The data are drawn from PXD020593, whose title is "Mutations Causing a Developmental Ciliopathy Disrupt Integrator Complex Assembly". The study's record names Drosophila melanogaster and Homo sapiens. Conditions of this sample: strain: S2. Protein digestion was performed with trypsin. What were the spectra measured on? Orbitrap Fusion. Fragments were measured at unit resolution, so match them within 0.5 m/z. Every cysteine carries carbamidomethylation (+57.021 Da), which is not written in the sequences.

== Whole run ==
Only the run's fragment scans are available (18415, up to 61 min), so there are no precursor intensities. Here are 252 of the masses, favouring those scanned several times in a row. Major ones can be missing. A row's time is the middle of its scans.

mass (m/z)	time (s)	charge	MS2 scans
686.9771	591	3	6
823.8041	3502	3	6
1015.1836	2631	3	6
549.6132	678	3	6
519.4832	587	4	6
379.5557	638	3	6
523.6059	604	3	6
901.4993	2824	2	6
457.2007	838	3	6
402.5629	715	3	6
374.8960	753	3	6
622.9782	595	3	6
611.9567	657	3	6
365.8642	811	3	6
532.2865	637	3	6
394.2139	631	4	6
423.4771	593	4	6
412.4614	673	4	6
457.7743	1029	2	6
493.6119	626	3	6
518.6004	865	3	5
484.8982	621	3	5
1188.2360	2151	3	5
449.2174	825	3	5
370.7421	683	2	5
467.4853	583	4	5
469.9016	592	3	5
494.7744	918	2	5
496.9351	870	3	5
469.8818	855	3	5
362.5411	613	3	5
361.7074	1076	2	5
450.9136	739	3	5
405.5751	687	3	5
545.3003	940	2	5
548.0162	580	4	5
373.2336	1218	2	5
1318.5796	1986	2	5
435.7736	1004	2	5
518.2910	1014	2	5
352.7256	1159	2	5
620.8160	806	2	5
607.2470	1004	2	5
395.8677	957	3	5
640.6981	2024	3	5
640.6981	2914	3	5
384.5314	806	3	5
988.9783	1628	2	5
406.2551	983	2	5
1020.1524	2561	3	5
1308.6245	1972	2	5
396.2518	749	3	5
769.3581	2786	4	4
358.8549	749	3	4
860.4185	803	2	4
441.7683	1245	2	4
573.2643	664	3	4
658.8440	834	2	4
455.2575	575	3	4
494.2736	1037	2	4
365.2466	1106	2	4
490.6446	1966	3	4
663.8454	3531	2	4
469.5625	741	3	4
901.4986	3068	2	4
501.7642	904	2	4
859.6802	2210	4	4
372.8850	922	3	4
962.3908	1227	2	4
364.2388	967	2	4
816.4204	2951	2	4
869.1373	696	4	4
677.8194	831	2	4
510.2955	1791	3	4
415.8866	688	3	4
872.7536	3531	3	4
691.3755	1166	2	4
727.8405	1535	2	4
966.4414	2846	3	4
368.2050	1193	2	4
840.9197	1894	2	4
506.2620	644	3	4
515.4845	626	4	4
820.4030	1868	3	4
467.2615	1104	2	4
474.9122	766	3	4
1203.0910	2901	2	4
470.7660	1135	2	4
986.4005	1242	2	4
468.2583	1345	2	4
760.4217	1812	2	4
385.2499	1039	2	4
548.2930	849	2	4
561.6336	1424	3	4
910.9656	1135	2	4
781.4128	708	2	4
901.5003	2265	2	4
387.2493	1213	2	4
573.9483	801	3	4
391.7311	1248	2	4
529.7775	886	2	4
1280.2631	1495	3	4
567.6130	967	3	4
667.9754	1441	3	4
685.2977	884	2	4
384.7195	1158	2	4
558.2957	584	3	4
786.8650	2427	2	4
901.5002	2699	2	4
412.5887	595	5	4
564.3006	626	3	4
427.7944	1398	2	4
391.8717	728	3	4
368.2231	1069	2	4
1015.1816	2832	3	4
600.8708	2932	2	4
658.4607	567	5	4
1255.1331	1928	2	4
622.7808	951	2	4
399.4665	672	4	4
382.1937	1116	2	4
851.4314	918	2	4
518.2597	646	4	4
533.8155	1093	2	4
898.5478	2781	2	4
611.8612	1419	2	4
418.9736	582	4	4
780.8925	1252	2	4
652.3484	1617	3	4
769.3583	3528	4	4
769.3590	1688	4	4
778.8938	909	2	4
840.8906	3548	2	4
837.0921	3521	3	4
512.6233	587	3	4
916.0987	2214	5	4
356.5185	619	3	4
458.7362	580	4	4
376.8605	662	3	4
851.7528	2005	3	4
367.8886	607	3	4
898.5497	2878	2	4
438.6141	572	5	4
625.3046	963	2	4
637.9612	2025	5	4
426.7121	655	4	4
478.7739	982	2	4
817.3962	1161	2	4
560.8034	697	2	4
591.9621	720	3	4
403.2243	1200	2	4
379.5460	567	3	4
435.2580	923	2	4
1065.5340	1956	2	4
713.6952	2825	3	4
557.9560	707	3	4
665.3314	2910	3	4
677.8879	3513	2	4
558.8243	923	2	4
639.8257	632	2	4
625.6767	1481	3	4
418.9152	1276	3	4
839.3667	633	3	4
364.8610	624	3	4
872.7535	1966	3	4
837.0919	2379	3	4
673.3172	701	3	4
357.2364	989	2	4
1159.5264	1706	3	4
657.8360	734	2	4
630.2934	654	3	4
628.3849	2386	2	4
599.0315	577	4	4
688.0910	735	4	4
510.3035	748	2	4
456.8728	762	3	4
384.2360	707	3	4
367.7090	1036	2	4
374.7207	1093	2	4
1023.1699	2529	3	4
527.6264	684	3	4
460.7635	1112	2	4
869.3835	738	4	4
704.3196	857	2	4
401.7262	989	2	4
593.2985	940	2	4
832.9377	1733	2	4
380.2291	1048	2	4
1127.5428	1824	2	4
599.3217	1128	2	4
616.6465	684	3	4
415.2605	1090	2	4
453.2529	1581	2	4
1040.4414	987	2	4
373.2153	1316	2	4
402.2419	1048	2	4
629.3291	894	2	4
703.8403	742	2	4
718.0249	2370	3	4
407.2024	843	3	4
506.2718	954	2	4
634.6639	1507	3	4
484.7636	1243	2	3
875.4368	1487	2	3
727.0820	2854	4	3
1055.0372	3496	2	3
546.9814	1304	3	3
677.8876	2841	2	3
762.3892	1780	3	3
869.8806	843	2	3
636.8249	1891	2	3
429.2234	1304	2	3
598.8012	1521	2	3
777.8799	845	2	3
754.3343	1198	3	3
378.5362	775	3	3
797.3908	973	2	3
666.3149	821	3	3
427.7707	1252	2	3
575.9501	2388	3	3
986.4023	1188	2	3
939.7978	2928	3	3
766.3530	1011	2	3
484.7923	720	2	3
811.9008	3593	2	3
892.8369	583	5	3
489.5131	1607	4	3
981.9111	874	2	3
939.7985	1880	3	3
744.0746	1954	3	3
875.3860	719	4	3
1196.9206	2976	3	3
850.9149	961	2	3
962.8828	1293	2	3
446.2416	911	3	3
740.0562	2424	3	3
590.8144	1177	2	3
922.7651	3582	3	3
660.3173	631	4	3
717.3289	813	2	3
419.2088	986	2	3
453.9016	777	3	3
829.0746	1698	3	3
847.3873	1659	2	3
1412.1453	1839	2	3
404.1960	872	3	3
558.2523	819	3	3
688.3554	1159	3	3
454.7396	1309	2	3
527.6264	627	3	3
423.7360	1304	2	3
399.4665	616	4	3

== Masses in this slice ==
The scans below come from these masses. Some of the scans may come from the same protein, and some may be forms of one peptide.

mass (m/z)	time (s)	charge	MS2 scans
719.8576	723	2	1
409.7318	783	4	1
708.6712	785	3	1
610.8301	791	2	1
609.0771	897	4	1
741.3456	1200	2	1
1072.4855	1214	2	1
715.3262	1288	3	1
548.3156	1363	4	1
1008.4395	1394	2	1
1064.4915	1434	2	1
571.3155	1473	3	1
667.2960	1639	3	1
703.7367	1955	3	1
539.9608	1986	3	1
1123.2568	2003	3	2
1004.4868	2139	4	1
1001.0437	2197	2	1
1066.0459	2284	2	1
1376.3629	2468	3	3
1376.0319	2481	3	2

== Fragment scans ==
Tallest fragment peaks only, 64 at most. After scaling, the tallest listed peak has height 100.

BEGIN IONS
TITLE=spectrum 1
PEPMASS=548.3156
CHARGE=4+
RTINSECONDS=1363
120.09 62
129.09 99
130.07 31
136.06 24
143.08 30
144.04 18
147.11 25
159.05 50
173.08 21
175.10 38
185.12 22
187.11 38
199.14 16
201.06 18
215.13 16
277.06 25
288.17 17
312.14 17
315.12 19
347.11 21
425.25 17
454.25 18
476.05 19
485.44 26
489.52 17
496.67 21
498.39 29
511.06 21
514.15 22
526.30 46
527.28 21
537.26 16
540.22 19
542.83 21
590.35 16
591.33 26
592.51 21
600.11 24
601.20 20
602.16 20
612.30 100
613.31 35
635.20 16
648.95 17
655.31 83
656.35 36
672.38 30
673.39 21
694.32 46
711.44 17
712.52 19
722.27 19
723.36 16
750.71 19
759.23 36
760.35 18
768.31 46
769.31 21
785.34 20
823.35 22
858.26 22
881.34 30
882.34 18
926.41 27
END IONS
Fragment annotation:
175.10 → y1
312.14 → y2
425.25 → y3
526.30 → y4
655.31 → y5
768.31 → y6
881.34 → y7
498.39 → b9^2+
591.33 → b10^2+
159.05 → immonium W
527.28 → y4 M+1
656.35 → y5 M+1
769.31 → y6 M+1
882.34 → y7 M+1
Peptide candidates: {"LKKPLTDAQWQLLETLHR": 0.99}
Source protein: SD08037p (CG5913, Q960C1)

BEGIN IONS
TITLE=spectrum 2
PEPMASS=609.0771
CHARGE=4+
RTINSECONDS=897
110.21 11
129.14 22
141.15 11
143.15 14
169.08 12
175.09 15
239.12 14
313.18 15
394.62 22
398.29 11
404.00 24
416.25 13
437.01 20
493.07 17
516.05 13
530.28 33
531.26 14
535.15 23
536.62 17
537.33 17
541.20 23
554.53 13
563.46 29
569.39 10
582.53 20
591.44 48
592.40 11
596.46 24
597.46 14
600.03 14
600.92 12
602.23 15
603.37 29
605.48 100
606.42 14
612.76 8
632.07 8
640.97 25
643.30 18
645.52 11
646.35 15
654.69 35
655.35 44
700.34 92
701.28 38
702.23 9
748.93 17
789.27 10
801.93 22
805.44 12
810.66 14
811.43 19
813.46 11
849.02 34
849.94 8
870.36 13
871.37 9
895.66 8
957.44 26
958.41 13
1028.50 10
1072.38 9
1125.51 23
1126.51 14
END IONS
Fragment annotation:
175.09 → y1
416.25 → y3
530.28 → y4
643.30 → y5
700.34 → y6
813.46 → y7
870.36 → y8
957.44 → y9
1028.50 → y10
1125.51 → y11
563.46 → y11^2+
612.76 → y12^2+
239.12 → b2
1072.38 → b10
605.48 → b11^2+
654.69 → b12^2+
801.93 → b16-H2O^2+
531.26 → y4 M+1
701.28 → y6 M+1
871.37 → y8 M+1
958.41 → y9 M+1
1126.51 → y11 M+1
Peptide candidates: {"HTAQVAAHQQHVPASGIGLNLQR": 0.99}
Source protein: Zinc finger protein squeeze (sqz, Q9VDZ3)

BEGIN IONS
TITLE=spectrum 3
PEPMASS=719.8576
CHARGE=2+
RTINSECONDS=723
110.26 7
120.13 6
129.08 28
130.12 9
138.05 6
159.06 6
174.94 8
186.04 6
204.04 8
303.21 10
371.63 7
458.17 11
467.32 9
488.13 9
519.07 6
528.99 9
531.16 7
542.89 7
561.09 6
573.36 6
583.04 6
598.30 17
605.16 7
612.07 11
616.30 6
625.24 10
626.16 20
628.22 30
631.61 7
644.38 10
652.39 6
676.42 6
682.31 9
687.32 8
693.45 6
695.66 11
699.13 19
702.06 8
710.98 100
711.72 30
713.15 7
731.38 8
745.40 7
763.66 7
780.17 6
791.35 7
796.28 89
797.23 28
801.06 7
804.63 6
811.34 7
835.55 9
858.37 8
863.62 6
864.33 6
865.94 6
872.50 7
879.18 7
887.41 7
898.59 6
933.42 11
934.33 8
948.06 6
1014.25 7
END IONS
Fragment annotation:
174.94 → y1
303.21 → y2
531.16 → y4
628.22 → y5
699.13 → y6
796.28 → y7
933.42 → y8
467.32 → y8^2+
605.16 → y10^2+
811.34 → b7
682.31 → y6-NH3
458.17 → y8-H2O^2+
488.13 → b4-H2O
625.24 → b5-H2O
626.16 → b5-NH3
710.98 → prec-H2O^2+
120.13 → immonium F
797.23 → y7 M+1
934.33 → y8 M+1
Peptide candidates: {"QTFEHPAPVEQR": 0.99}
Source protein: ORF1 (sORF, Q8I7Q4)

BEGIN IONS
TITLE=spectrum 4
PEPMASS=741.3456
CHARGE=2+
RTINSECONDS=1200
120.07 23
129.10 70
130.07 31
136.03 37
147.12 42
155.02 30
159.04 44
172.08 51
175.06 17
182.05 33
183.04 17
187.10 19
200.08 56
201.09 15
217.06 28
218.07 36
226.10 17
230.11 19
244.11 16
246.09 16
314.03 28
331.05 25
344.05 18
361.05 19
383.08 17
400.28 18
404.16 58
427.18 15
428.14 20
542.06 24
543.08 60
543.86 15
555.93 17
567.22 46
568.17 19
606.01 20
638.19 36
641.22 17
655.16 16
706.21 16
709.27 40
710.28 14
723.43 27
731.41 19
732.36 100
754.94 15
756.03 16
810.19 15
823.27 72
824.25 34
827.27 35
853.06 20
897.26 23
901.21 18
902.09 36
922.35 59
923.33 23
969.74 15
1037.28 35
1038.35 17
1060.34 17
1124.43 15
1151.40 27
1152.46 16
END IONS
Fragment annotation:
147.12 → y1
218.07 → y2
404.16 → y3
567.22 → y4
638.19 → y5
709.27 → y6
823.27 → y7
922.35 → y8
1037.28 → y9
1151.40 → y10
200.08 → b2
331.05 → b3
129.10 → y1-H2O
182.05 → b2-H2O
314.03 → b3-NH3
427.18 → b4-H2O
428.14 → b4-NH3
542.06 → b5-H2O
543.08 → b5-NH3
641.22 → b6-H2O
897.26 → b9-H2O
1060.34 → b10-H2O
172.08 → a2
732.36 → prec-H2O^2+
136.03 → immonium Y
159.04 → immonium W
568.17 → y4 M+1
710.28 → y6 M+1
824.25 → y7 M+1
923.33 → y8 M+1
1038.35 → y9 M+1
1152.46 → y10 M+1
Peptide candidates: {"QAMNDVNAAYWAK": 0.99}
Source protein: Zinc finger protein squeeze (sqz, Q9VDZ3)

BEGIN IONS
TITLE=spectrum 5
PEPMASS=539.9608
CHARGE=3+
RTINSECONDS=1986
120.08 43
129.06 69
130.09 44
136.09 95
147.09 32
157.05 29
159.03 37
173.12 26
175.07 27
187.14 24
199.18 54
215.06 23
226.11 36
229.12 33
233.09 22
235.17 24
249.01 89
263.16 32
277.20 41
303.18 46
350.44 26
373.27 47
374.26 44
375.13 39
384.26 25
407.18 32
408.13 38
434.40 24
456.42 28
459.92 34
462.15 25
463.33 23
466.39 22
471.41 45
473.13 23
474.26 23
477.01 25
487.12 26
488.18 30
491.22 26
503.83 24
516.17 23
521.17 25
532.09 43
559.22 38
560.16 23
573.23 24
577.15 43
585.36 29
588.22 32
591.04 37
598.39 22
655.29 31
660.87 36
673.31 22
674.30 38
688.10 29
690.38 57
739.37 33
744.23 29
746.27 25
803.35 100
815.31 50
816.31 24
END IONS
Fragment annotation:
147.09 → y1
477.01 → y4
815.31 → y7
408.13 → y7^2+
521.17 → y9^2+
235.17 → b2
577.15 → b5
690.38 → b6
803.35 → b7
129.06 → y1-H2O
573.23 → y5-NH3
673.31 → b6-NH3
120.08 → immonium F
816.31 → y7 M+1
Peptide candidates: {"SFVENLLPQLMAQK": 0.99}
Source protein: Vacuolar protein sorting-associated protein 33A (car, Q9Y1I2)

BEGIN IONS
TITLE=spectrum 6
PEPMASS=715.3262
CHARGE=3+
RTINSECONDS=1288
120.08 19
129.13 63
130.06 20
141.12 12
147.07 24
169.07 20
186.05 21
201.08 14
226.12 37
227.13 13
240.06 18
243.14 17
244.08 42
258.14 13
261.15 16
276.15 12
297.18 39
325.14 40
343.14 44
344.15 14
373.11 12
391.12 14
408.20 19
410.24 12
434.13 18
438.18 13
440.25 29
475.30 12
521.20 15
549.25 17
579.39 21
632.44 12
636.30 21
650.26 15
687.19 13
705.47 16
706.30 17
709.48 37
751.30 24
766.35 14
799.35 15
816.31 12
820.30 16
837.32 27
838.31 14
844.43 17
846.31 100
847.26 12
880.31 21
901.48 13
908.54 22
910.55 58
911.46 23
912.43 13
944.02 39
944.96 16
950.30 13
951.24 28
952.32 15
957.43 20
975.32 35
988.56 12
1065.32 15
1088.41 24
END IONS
Fragment annotation:
147.07 → y1
261.15 → y2
408.20 → y3
521.20 → y4
650.26 → y5
751.30 → y6
880.31 → y7
276.15 → b2
391.12 → b3
636.30 → b5
837.32 → b7
950.30 → b8
1065.32 → b9
129.13 → y1-H2O
243.14 → y2-H2O
244.08 → y2-NH3
258.14 → b2-H2O
373.11 → b3-H2O
820.30 → b7-NH3
709.48 → prec-H2O^3+
120.08 → immonium F
838.31 → b7 M+1
Peptide candidates: {"KFDMNSNIDQAETEIM[+15.9949]NK": 0.99}
Source protein: AT24407p (Dmel\CG31974, Q9VPK3)

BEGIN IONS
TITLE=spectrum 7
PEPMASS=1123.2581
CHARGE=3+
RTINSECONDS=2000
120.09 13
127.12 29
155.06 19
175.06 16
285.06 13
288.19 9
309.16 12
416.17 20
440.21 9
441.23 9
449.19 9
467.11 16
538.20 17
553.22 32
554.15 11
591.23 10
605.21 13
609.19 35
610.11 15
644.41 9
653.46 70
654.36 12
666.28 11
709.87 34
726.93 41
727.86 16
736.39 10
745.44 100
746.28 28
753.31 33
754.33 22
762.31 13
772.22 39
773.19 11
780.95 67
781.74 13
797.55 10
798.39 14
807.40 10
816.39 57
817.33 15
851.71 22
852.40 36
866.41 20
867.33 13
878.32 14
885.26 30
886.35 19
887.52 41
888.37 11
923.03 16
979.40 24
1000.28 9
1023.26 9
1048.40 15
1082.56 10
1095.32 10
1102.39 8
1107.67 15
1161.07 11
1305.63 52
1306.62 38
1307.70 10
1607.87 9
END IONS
Fragment annotation:
175.06 → y1
288.19 → y2
416.17 → y3
553.22 → y4
666.28 → y5
753.31 → y6
866.41 → y7
979.40 → y8
1107.67 → y9
1305.63 → y11
653.46 → y11^2+
726.93 → y12^2+
762.31 → y13^2+
1161.07 → y22^2+
155.06 → b2
309.16 → b4
467.11 → b6
538.20 → b7
609.19 → b8
772.22 → b9
885.26 → b10
1048.40 → b11
709.87 → b14^2+
745.44 → b15^2+
780.95 → b16^2+
816.39 → b17^2+
852.40 → b18^2+
887.52 → b19^2+
923.03 → b20^2+
449.19 → b6-H2O
591.23 → b8-H2O
807.40 → b17-H2O^2+
878.32 → b19-H2O^2+
736.39 → y6-NH3 or b15-H2O^2+
120.09 → immonium F
554.15 → y4 M+1
610.11 → b8 M+1
773.19 → b9 M+1
886.35 → b10 M+1
1306.62 → y11 M+1
Peptide candidates: {"GPPGSAAAYLYQQNAAAAAAAFPTQLISLHQIR": 0.98}
Source protein: Zinc finger protein squeeze (sqz, Q9VDZ3)

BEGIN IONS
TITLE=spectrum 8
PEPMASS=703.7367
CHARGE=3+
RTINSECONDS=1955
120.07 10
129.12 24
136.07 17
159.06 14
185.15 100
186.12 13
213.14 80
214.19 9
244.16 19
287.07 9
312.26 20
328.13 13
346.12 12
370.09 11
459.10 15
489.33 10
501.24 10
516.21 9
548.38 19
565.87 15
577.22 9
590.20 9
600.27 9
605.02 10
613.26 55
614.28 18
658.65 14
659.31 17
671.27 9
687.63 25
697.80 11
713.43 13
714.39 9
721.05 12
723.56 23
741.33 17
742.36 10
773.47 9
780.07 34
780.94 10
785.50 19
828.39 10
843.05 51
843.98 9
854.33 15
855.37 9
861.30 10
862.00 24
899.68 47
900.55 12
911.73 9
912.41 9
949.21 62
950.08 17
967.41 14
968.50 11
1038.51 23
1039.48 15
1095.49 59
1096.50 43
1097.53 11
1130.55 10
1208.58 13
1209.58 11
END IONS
Fragment annotation:
244.16 → y2
501.24 → y4
600.27 → y5
713.43 → y6
828.39 → y7
1038.51 → y9
1095.49 → y10
548.38 → y10^2+
1208.58 → y11
605.02 → y11^2+
721.05 → y13^2+
785.50 → y14^2+
843.05 → y15^2+
899.68 → y16^2+
949.21 → y17^2+
213.14 → b2
312.26 → b3
129.12 → y1-H2O
185.15 → a2
697.80 → prec-H2O^3+
1039.48 → y9 M+1
1096.50 → y10 M+1
1209.58 → y11 M+1
Peptide candidates: {"VIVLDETMIGPLDLVTRPK": 0.99}
Source protein: Vacuolar protein sorting-associated protein 33A (car, Q9Y1I2)

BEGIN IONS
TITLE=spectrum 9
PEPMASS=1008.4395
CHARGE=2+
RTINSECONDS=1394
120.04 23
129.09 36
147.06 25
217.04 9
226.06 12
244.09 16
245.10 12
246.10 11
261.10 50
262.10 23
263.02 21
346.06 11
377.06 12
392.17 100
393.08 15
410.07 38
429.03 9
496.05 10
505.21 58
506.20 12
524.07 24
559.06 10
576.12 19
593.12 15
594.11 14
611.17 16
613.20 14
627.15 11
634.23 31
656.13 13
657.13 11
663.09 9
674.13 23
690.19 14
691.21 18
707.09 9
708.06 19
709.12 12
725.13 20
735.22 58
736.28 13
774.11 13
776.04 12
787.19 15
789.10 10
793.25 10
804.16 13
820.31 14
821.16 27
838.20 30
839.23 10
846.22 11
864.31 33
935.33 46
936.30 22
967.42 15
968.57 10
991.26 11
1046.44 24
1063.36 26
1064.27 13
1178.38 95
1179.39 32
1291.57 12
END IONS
Compared with scan 6, the neutral mass is about 128.09 Da lighter. The peaks in common include scan 6's y1 and y2. Moved by the same mass: scan 6's b3 to 263.02 (b2 here).
Fragment annotation:
147.06 → y1
261.10 → y2
392.17 → y3
505.21 → y4
634.23 → y5
735.22 → y6
864.31 → y7
935.33 → y8
1178.38 → y10
1291.57 → y11
263.02 → b2
410.07 → b3
524.07 → b4
611.17 → b5
725.13 → b6
838.20 → b7
129.09 → y1-H2O
593.12 → b5-H2O
707.09 → b6-H2O
708.06 → b6-NH3
820.31 → b7-H2O
821.16 → b7-NH3
496.05 → a4
1063.36 → y9 or b9-H2O
393.08 → y3 M+1
506.20 → y4 M+1
736.28 → y6 M+1
839.23 → b7 M+1
936.30 → y8 M+1
1179.39 → y10 M+1
Peptide candidates: {"FDM[+15.9949]NSNIDQAETEIMNK": 0.99}
Source protein: AT24407p (Dmel\CG31974, Q9VPK3)

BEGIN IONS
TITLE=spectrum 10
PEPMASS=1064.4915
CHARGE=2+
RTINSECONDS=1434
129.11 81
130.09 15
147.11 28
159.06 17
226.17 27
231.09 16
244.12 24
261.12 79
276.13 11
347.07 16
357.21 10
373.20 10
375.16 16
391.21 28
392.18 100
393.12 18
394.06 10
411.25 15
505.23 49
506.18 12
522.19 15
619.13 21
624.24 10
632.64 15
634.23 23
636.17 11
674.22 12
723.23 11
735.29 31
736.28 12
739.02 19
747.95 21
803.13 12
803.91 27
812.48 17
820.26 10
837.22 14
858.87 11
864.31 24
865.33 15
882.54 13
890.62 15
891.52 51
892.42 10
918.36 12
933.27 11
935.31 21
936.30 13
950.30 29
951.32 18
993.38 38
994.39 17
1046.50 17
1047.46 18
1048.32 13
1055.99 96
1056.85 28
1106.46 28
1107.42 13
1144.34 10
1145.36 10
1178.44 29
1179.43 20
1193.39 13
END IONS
Compared with scan 6, the neutral mass is about 15.99 Da lighter. The peaks in common include that scan's b2, b3, b5, b7, b8, y1 and y2. Shifted by that mass: that scan's y3 to 392.18, y4 to 505.23, y5 to 634.23, y6 to 735.29, y7 to 864.31.
Fragment annotation:
147.11 → y1
261.12 → y2
392.18 → y3
505.23 → y4
634.23 → y5
735.29 → y6
864.31 → y7
935.31 → y8
1178.44 → y10
276.13 → b2
391.21 → b3
522.19 → b4
636.17 → b5
723.23 → b6
837.22 → b7
950.30 → b8
1193.39 → b10
747.95 → b13^2+
129.11 → y1-H2O
918.36 → y8-NH3
373.20 → b3-H2O
619.13 → b5-NH3
820.26 → b7-NH3
933.27 → b8-NH3
1047.46 → b9-H2O
393.12 → y3 M+1
506.18 → y4 M+1
736.28 → y6 M+1
865.33 → y7 M+1
936.30 → y8 M+1
951.32 → b8 M+1
1179.43 → y10 M+1
Peptide candidates: {"KFDMNSNIDQAETEIMNK": 0.99}
Source protein: AT24407p (Dmel\CG31974, Q9VPK3)

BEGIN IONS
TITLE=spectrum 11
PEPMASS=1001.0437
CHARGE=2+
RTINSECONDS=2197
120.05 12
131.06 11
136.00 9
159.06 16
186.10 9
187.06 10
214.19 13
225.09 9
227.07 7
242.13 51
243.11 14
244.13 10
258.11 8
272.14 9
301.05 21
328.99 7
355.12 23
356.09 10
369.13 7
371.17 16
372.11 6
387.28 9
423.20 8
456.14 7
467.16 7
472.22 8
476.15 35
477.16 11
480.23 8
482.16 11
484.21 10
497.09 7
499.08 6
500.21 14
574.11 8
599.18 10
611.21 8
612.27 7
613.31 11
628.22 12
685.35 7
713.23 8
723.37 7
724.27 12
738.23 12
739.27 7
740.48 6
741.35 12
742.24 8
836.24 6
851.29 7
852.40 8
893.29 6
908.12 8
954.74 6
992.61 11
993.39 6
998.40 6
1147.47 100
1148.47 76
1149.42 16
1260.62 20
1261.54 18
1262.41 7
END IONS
Fragment annotation:
272.14 → y2
476.15 → y4
738.23 → y6
851.29 → y7
1147.47 → y10
1260.62 → y11
242.13 → b2
355.12 → b3
484.21 → b4
628.22 → b6
741.35 → b7
225.09 → b2-NH3
467.16 → b4-NH3
611.21 → b6-NH3
723.37 → b7-H2O
724.27 → b7-NH3
836.24 → b8-H2O
214.19 → a2
456.14 → a4
713.23 → a7
120.05 → immonium F
477.16 → y4 M+1
739.27 → y6 M+1
1148.47 → y10 M+1
1261.54 → y11 M+1
Peptide candidates: {"LQLESGILPAQIFDGFPR": 0.99}
Source protein: AT24407p (Dmel\CG31974, Q9VPK3)

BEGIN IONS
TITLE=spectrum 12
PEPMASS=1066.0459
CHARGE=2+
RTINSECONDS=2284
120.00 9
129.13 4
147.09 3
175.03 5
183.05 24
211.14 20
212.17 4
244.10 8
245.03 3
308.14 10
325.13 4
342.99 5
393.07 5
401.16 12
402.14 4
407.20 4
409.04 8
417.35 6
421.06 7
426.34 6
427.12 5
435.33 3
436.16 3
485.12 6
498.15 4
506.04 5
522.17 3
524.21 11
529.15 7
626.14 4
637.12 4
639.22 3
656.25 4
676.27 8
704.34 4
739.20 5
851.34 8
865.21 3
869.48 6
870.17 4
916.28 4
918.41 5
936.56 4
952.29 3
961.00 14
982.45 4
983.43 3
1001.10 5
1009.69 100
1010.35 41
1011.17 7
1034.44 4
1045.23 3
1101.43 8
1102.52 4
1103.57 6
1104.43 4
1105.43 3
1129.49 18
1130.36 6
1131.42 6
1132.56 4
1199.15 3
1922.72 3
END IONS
Fragment annotation:
175.03 → y1
401.16 → y3
529.15 → y4
676.27 → y5
1103.57 → y8
961.00 → y15^2+
1009.69 → y16^2+
211.14 → b2
308.14 → b3
522.17 → b5
1010.35 → b9-H2O
183.05 → a2
120.00 → immonium F
402.14 → y3 M+1
1011.17 → b9-H2O M+1
1104.43 → y8 M+1
Peptide candidates: {"LPPLTN[+0.9840]DLYWQIFQPER": 0.90, "LPPLTNDLYWQ[+0.9840]IFQPER": 0.05}
These differ only in where the modification sits.
Source protein: AT24407p (Dmel\CG31974, Q9VPK3)

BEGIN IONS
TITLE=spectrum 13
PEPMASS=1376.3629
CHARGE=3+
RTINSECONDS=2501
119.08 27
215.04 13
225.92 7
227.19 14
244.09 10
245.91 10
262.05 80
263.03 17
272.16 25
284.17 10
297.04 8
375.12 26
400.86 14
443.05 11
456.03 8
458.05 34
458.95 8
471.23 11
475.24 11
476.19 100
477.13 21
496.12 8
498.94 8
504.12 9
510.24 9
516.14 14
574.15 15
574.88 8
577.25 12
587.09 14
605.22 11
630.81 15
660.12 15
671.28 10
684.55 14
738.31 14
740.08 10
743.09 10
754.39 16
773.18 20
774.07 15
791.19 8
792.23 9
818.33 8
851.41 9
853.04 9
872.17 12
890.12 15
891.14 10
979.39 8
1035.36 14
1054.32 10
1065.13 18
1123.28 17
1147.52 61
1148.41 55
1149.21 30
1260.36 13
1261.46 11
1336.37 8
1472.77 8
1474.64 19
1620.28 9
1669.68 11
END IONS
Against scan 11, this peptide measures about 2125.99 Da heavier. Recurring here: that scan's y2, y6, y7 and y10.
Fragment annotation:
272.16 → y2
738.31 → y6
851.41 → y7
979.39 → y8
1147.52 → y10
630.81 → y11^2+
1065.13 → y19^2+
262.05 → b2
375.12 → b3
605.22 → b5
791.19 → b7
244.09 → b2-H2O
1035.36 → b9-H2O
577.25 → a5
458.05 → b4-H2O or y4-H2O
476.19 → y4 or b4
574.15 → y5-NH3 or y10^2+
1148.41 → y10 M+1
Peptide candidates: {"TCITEN[+0.9840]AVYQYLSPELDKLQLESGILPAQIFDGFPR": 0.80, "TCITENAVYQYLSPELDKLQ[+0.9840]LESGILPAQIFDGFPR": 0.05}
These differ only in where the modification sits.
Source protein: AT24407p (Dmel\CG31974, Q9VPK3)

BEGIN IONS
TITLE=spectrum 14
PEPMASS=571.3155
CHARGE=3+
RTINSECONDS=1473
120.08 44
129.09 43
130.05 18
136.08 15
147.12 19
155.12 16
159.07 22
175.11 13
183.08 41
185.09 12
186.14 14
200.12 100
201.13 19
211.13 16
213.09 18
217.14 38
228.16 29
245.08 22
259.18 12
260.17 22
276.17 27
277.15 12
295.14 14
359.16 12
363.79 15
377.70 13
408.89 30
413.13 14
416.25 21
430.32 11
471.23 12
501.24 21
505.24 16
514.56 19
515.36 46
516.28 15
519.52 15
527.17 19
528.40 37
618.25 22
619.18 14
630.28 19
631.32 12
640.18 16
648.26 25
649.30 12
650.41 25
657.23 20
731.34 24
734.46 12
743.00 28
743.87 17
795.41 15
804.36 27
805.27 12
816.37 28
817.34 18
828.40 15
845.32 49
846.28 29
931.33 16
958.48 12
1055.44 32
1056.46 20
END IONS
Fragment annotation: -
Peptide candidates: unidentified

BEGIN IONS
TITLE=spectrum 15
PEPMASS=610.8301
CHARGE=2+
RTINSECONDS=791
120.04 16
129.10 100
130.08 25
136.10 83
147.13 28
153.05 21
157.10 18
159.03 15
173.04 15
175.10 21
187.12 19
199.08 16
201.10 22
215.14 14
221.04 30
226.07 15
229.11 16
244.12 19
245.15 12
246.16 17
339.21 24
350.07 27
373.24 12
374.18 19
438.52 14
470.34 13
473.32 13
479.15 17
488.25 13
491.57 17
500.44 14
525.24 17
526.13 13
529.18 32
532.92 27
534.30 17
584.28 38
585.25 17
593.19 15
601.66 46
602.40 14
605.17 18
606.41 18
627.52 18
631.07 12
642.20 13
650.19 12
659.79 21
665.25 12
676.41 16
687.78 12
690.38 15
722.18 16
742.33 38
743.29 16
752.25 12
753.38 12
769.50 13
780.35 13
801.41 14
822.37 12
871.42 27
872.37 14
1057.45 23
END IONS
Fragment annotation:
147.13 → y1
246.16 → y2
374.18 → y3
584.28 → y5
742.33 → y7
871.42 → y8
1057.45 → y10
529.18 → y10^2+
221.04 → b2
350.07 → b3
479.15 → b4
129.10 → y1-H2O
229.11 → y2-NH3
601.66 → prec-H2O^2+
585.25 → y5 M+1
743.29 → y7 M+1
872.37 → y8 M+1
Peptide candidates: {"YGEEGTPLKVK": 0.99}
Source protein: AT24407p (Dmel\CG31974, Q9VPK3)

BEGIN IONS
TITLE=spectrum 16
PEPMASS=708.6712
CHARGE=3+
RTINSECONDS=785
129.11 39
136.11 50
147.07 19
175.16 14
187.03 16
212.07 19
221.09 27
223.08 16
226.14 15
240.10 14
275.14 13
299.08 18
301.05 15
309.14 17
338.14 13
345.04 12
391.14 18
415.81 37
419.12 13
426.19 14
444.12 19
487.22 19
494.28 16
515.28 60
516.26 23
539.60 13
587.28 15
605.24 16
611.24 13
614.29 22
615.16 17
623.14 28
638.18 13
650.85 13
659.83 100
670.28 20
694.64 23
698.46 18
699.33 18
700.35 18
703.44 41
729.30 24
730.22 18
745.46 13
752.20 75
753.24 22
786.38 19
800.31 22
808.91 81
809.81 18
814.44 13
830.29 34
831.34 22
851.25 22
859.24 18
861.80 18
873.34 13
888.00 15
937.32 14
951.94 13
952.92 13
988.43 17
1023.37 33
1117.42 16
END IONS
Fragment annotation:
147.07 → y1
275.14 → y2
1023.37 → y8
611.24 → y10^2+
659.83 → y11^2+
703.44 → y12^2+
808.91 → y14^2+
888.00 → y16^2+
187.03 → b2
605.24 → b6
129.11 → y1-H2O
515.28 → y4-NH3
419.12 → b4-H2O
587.28 → b6-H2O
136.11 → immonium Y
516.26 → y4-NH3 M+1
Peptide candidates: {"VSYSAPNSPPTPHEQQEQK": 0.99}
Source protein: Zinc finger protein squeeze (sqz, Q9VDZ3)

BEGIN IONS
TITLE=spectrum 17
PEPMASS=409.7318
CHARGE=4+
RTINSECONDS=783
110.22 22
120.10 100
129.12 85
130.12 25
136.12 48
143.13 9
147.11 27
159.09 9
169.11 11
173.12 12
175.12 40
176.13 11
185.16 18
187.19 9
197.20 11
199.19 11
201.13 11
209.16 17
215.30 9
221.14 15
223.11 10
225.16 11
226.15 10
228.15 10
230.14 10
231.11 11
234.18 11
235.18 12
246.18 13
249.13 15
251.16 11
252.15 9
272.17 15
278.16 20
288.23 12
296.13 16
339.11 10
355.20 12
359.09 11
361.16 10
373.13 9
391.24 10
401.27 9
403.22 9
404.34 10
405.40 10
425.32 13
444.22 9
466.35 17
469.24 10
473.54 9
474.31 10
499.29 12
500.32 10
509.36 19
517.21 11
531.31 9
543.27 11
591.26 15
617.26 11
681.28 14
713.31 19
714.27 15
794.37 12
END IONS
Fragment annotation:
175.12 → y1
288.23 → y2
425.32 → y3
681.28 → y5
794.37 → y6
466.35 → y7^2+
110.22 → immonium H
120.10 → immonium F
Peptide candidates: {"KFTQLSHLQQHIR": 0.90}
Source protein: Zinc finger protein squeeze (sqz, Q9VDZ3) (or a close relative)

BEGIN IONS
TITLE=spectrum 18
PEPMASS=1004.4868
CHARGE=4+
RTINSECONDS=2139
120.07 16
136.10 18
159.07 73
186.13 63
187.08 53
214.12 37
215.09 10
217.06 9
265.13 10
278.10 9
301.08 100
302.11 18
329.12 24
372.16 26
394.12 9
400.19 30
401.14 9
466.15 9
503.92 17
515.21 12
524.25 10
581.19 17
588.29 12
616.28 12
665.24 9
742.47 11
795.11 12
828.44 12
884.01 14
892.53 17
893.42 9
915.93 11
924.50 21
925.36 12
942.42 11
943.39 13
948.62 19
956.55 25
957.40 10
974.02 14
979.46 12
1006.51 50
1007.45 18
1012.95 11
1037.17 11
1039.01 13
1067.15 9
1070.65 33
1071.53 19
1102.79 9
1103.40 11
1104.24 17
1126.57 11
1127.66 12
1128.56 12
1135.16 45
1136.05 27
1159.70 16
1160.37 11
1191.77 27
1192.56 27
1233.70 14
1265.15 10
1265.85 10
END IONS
Fragment annotation:
588.29 → y4
1006.51 → y8
503.92 → y8^2+
742.47 → y12^2+
828.44 → y14^2+
956.55 → y16^2+
1070.65 → y18^2+
1135.16 → y19^2+
1191.77 → y20^2+
1265.15 → y21^2+
1067.15 → y26^3+
301.08 → b3
400.19 → b4
515.21 → b5
616.28 → b6
1192.56 → b31^3+
159.07 → a2
372.16 → a4
892.53 → y15^2+ or y7-NH3
120.07 → immonium F
136.10 → immonium Y
401.14 → b4 M+1
1007.45 → y8 M+1
Peptide candidates: {"SVNVDTSNYTYELFLEEVQQTAHVQLPHAIFM[+15.9949]M[+15.9949]K": 0.99}
Source protein: AT24407p (Dmel\CG31974, Q9VPK3)

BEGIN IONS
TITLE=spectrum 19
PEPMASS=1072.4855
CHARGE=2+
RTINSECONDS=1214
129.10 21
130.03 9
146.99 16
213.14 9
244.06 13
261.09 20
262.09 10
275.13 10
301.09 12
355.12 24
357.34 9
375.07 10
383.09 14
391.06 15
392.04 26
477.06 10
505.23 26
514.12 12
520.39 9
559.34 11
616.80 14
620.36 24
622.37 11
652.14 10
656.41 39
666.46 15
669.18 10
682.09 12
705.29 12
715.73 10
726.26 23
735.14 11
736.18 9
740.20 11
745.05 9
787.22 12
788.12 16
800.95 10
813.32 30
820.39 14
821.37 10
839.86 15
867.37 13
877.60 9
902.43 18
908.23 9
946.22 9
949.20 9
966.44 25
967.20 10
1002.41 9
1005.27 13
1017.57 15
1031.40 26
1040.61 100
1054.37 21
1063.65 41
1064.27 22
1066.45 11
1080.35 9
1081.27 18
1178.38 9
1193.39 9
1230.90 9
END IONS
Same neutral mass as scan 6, at another charge. A modification may sit on another residue here, which would move the fragments between the two sites. Recurring here: that scan's b3, y1 and y2.
Fragment annotation:
146.99 → y1
261.09 → y2
392.04 → y3
505.23 → y4
735.14 → y6
1178.38 → y10
877.60 → y15^2+
391.06 → b3
652.14 → b5
966.44 → b8
1081.27 → b9
129.10 → y1-H2O
244.06 → y2-NH3
375.07 → y3-NH3
949.20 → b8-NH3
1063.65 → prec-H2O^2+
Peptide candidates: {"KFDM[+15.9949]NSNIDQAETEIMNK": 0.99}
Source protein: AT24407p (Dmel\CG31974, Q9VPK3)

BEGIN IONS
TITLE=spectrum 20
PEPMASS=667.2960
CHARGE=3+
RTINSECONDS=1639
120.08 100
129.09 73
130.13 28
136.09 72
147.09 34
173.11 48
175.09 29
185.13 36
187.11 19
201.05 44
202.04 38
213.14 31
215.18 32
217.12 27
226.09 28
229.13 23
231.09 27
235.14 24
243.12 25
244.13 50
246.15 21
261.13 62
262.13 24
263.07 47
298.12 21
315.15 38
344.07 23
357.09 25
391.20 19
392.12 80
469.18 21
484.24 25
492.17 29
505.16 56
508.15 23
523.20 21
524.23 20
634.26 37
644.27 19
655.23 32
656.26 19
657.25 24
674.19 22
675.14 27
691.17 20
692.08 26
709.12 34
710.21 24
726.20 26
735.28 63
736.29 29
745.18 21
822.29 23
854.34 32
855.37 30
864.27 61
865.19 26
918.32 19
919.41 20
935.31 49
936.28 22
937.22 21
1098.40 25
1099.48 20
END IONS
Against scan 9, the neutral mass is about 16.00 Da lighter. Recurring here: scan 9's y1, y2, y3, y4, y5, y6, y7 and y8. Shifted by that mass: that scan's b4 to 508.15, b6 to 709.12, b7 to 822.29.
Fragment annotation:
147.09 → y1
261.13 → y2
392.12 → y3
505.16 → y4
634.26 → y5
735.28 → y6
864.27 → y7
935.31 → y8
263.07 → b2
508.15 → b4
709.12 → b6
822.29 → b7
469.18 → b8^2+
129.09 → y1-H2O
243.12 → y2-H2O
523.20 → y9-H2O^2+
691.17 → b6-H2O
692.08 → b6-NH3
120.08 → immonium F
736.29 → y6 M+1
865.19 → y7 M+1
936.28 → y8 M+1
Peptide candidates: {"FDMNSNIDQAETEIMNK": 0.99}
Source protein: AT24407p (Dmel\CG31974, Q9VPK3)

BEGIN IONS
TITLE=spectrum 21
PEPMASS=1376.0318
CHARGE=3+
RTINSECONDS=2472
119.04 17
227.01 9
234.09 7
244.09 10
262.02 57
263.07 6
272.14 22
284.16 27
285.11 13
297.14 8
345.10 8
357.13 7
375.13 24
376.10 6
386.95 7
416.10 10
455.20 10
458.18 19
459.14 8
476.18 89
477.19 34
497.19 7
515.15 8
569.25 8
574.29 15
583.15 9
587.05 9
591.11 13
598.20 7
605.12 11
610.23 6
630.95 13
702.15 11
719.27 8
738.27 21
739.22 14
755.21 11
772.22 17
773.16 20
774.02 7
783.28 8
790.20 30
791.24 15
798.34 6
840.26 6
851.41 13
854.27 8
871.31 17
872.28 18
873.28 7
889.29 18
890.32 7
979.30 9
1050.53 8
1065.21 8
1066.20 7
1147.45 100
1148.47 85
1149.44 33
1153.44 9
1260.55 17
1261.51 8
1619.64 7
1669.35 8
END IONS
Compared with scan 11, this peptide measures about 2125.00 Da heavier. The peaks in common include that scan's y2, y6, y7, y10 and y11.
Fragment annotation:
272.14 → y2
591.11 → y5
738.27 → y6
851.41 → y7
979.30 → y8
1050.53 → y9
1147.45 → y10
1260.55 → y11
630.95 → y11^2+
1065.21 → y19^2+
1619.64 → y28^2+
1669.35 → y29^2+
262.02 → b2
375.13 → b3
605.12 → b5
719.27 → b6
790.20 → b7
889.29 → b8
244.09 → b2-H2O
357.13 → b3-H2O
702.15 → b6-NH3
772.22 → b7-H2O
773.16 → b7-NH3
871.31 → b8-H2O
872.28 → b8-NH3
234.09 → a2
458.18 → y4-H2O or b4-H2O
476.18 → y4 or b4
376.10 → b3 M+1
774.02 → b7-NH3 M+1
791.24 → b7 M+1
873.28 → b8-NH3 M+1
890.32 → b8 M+1
1148.47 → y10 M+1
1261.51 → y11 M+1
Peptide candidates: {"TCITENAVYQYLSPELDKLQLESGILPAQIFDGFPR": 0.90}
Source protein: AT24407p (Dmel\CG31974, Q9VPK3)

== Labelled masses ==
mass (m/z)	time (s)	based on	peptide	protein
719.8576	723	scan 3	QTFEHPAPVEQR	sORF
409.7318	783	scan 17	KFTQLSHLQQHIR	sqz (or a close relative)
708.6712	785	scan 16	VSYSAPNSPPTPHEQQEQK	sqz
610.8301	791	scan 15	YGEEGTPLKVK	AT24407p (Q9VPK3)
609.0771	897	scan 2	HTAQVAAHQQHVPASGIGLNLQR	sqz
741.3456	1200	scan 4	QAMNDVNAAYWAK	sqz
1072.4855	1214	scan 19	KFDM[+15.9949]NSNIDQAETEIMNK	AT24407p (Q9VPK3)
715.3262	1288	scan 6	KFDMNSNIDQAETEIM[+15.9949]NK	AT24407p (Q9VPK3)
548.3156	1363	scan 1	LKKPLTDAQWQLLETLHR	SD08037p (Q960C1)
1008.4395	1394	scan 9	FDM[+15.9949]NSNIDQAETEIMNK	AT24407p (Q9VPK3)
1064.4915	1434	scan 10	KFDMNSNIDQAETEIMNK	AT24407p (Q9VPK3)
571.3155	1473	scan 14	unassigned	-
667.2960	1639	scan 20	FDMNSNIDQAETEIMNK	AT24407p (Q9VPK3)
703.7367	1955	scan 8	VIVLDETMIGPLDLVTRPK	car
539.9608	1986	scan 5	SFVENLLPQLMAQK	car
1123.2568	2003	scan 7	GPPGSAAAYLYQQNAAAAAAAFPTQLISLHQIR	sqz
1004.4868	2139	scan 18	SVNVDTSNYTYELFLEEVQQTAHVQLPHAIFM[+15.9949]M[+15.9949]K	AT24407p (Q9VPK3)
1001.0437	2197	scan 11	LQLESGILPAQIFDGFPR	AT24407p (Q9VPK3)
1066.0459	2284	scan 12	LPPLTN[+0.9840]DLYWQIFQPER (site uncertain)	AT24407p (Q9VPK3)
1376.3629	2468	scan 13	TCITEN[+0.9840]AVYQYLSPELDKLQLESGILPAQIFDGFPR (site uncertain)	AT24407p (Q9VPK3)
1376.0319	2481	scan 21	TCITENAVYQYLSPELDKLQLESGILPAQIFDGFPR	AT24407p (Q9VPK3)

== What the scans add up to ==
- Scans 2, 4, 7, 16 and 17: 5 peptides of Zinc finger protein squeeze (sqz, Q9VDZ3). These scans cover residues 100-118, 194-206, 308-343 and 471-503 of its 535 residues. 1 of the peptides could also come from a close relative.
- Scans 5 and 8: 2 peptides of Vacuolar protein sorting-associated protein 33A (car, Q9Y1I2). These scans cover residues 37-55 and 349-362 of its 617 residues.
- Scans 6, 9, 10, 11, 12, 13, 15, 18, 19, 20 and 21: 7 peptides of AT24407p (Dmel\CG31974, Q9VPK3). These scans cover residues 66-118, 198-215, 272-282 and 332-365 of its 413 residues.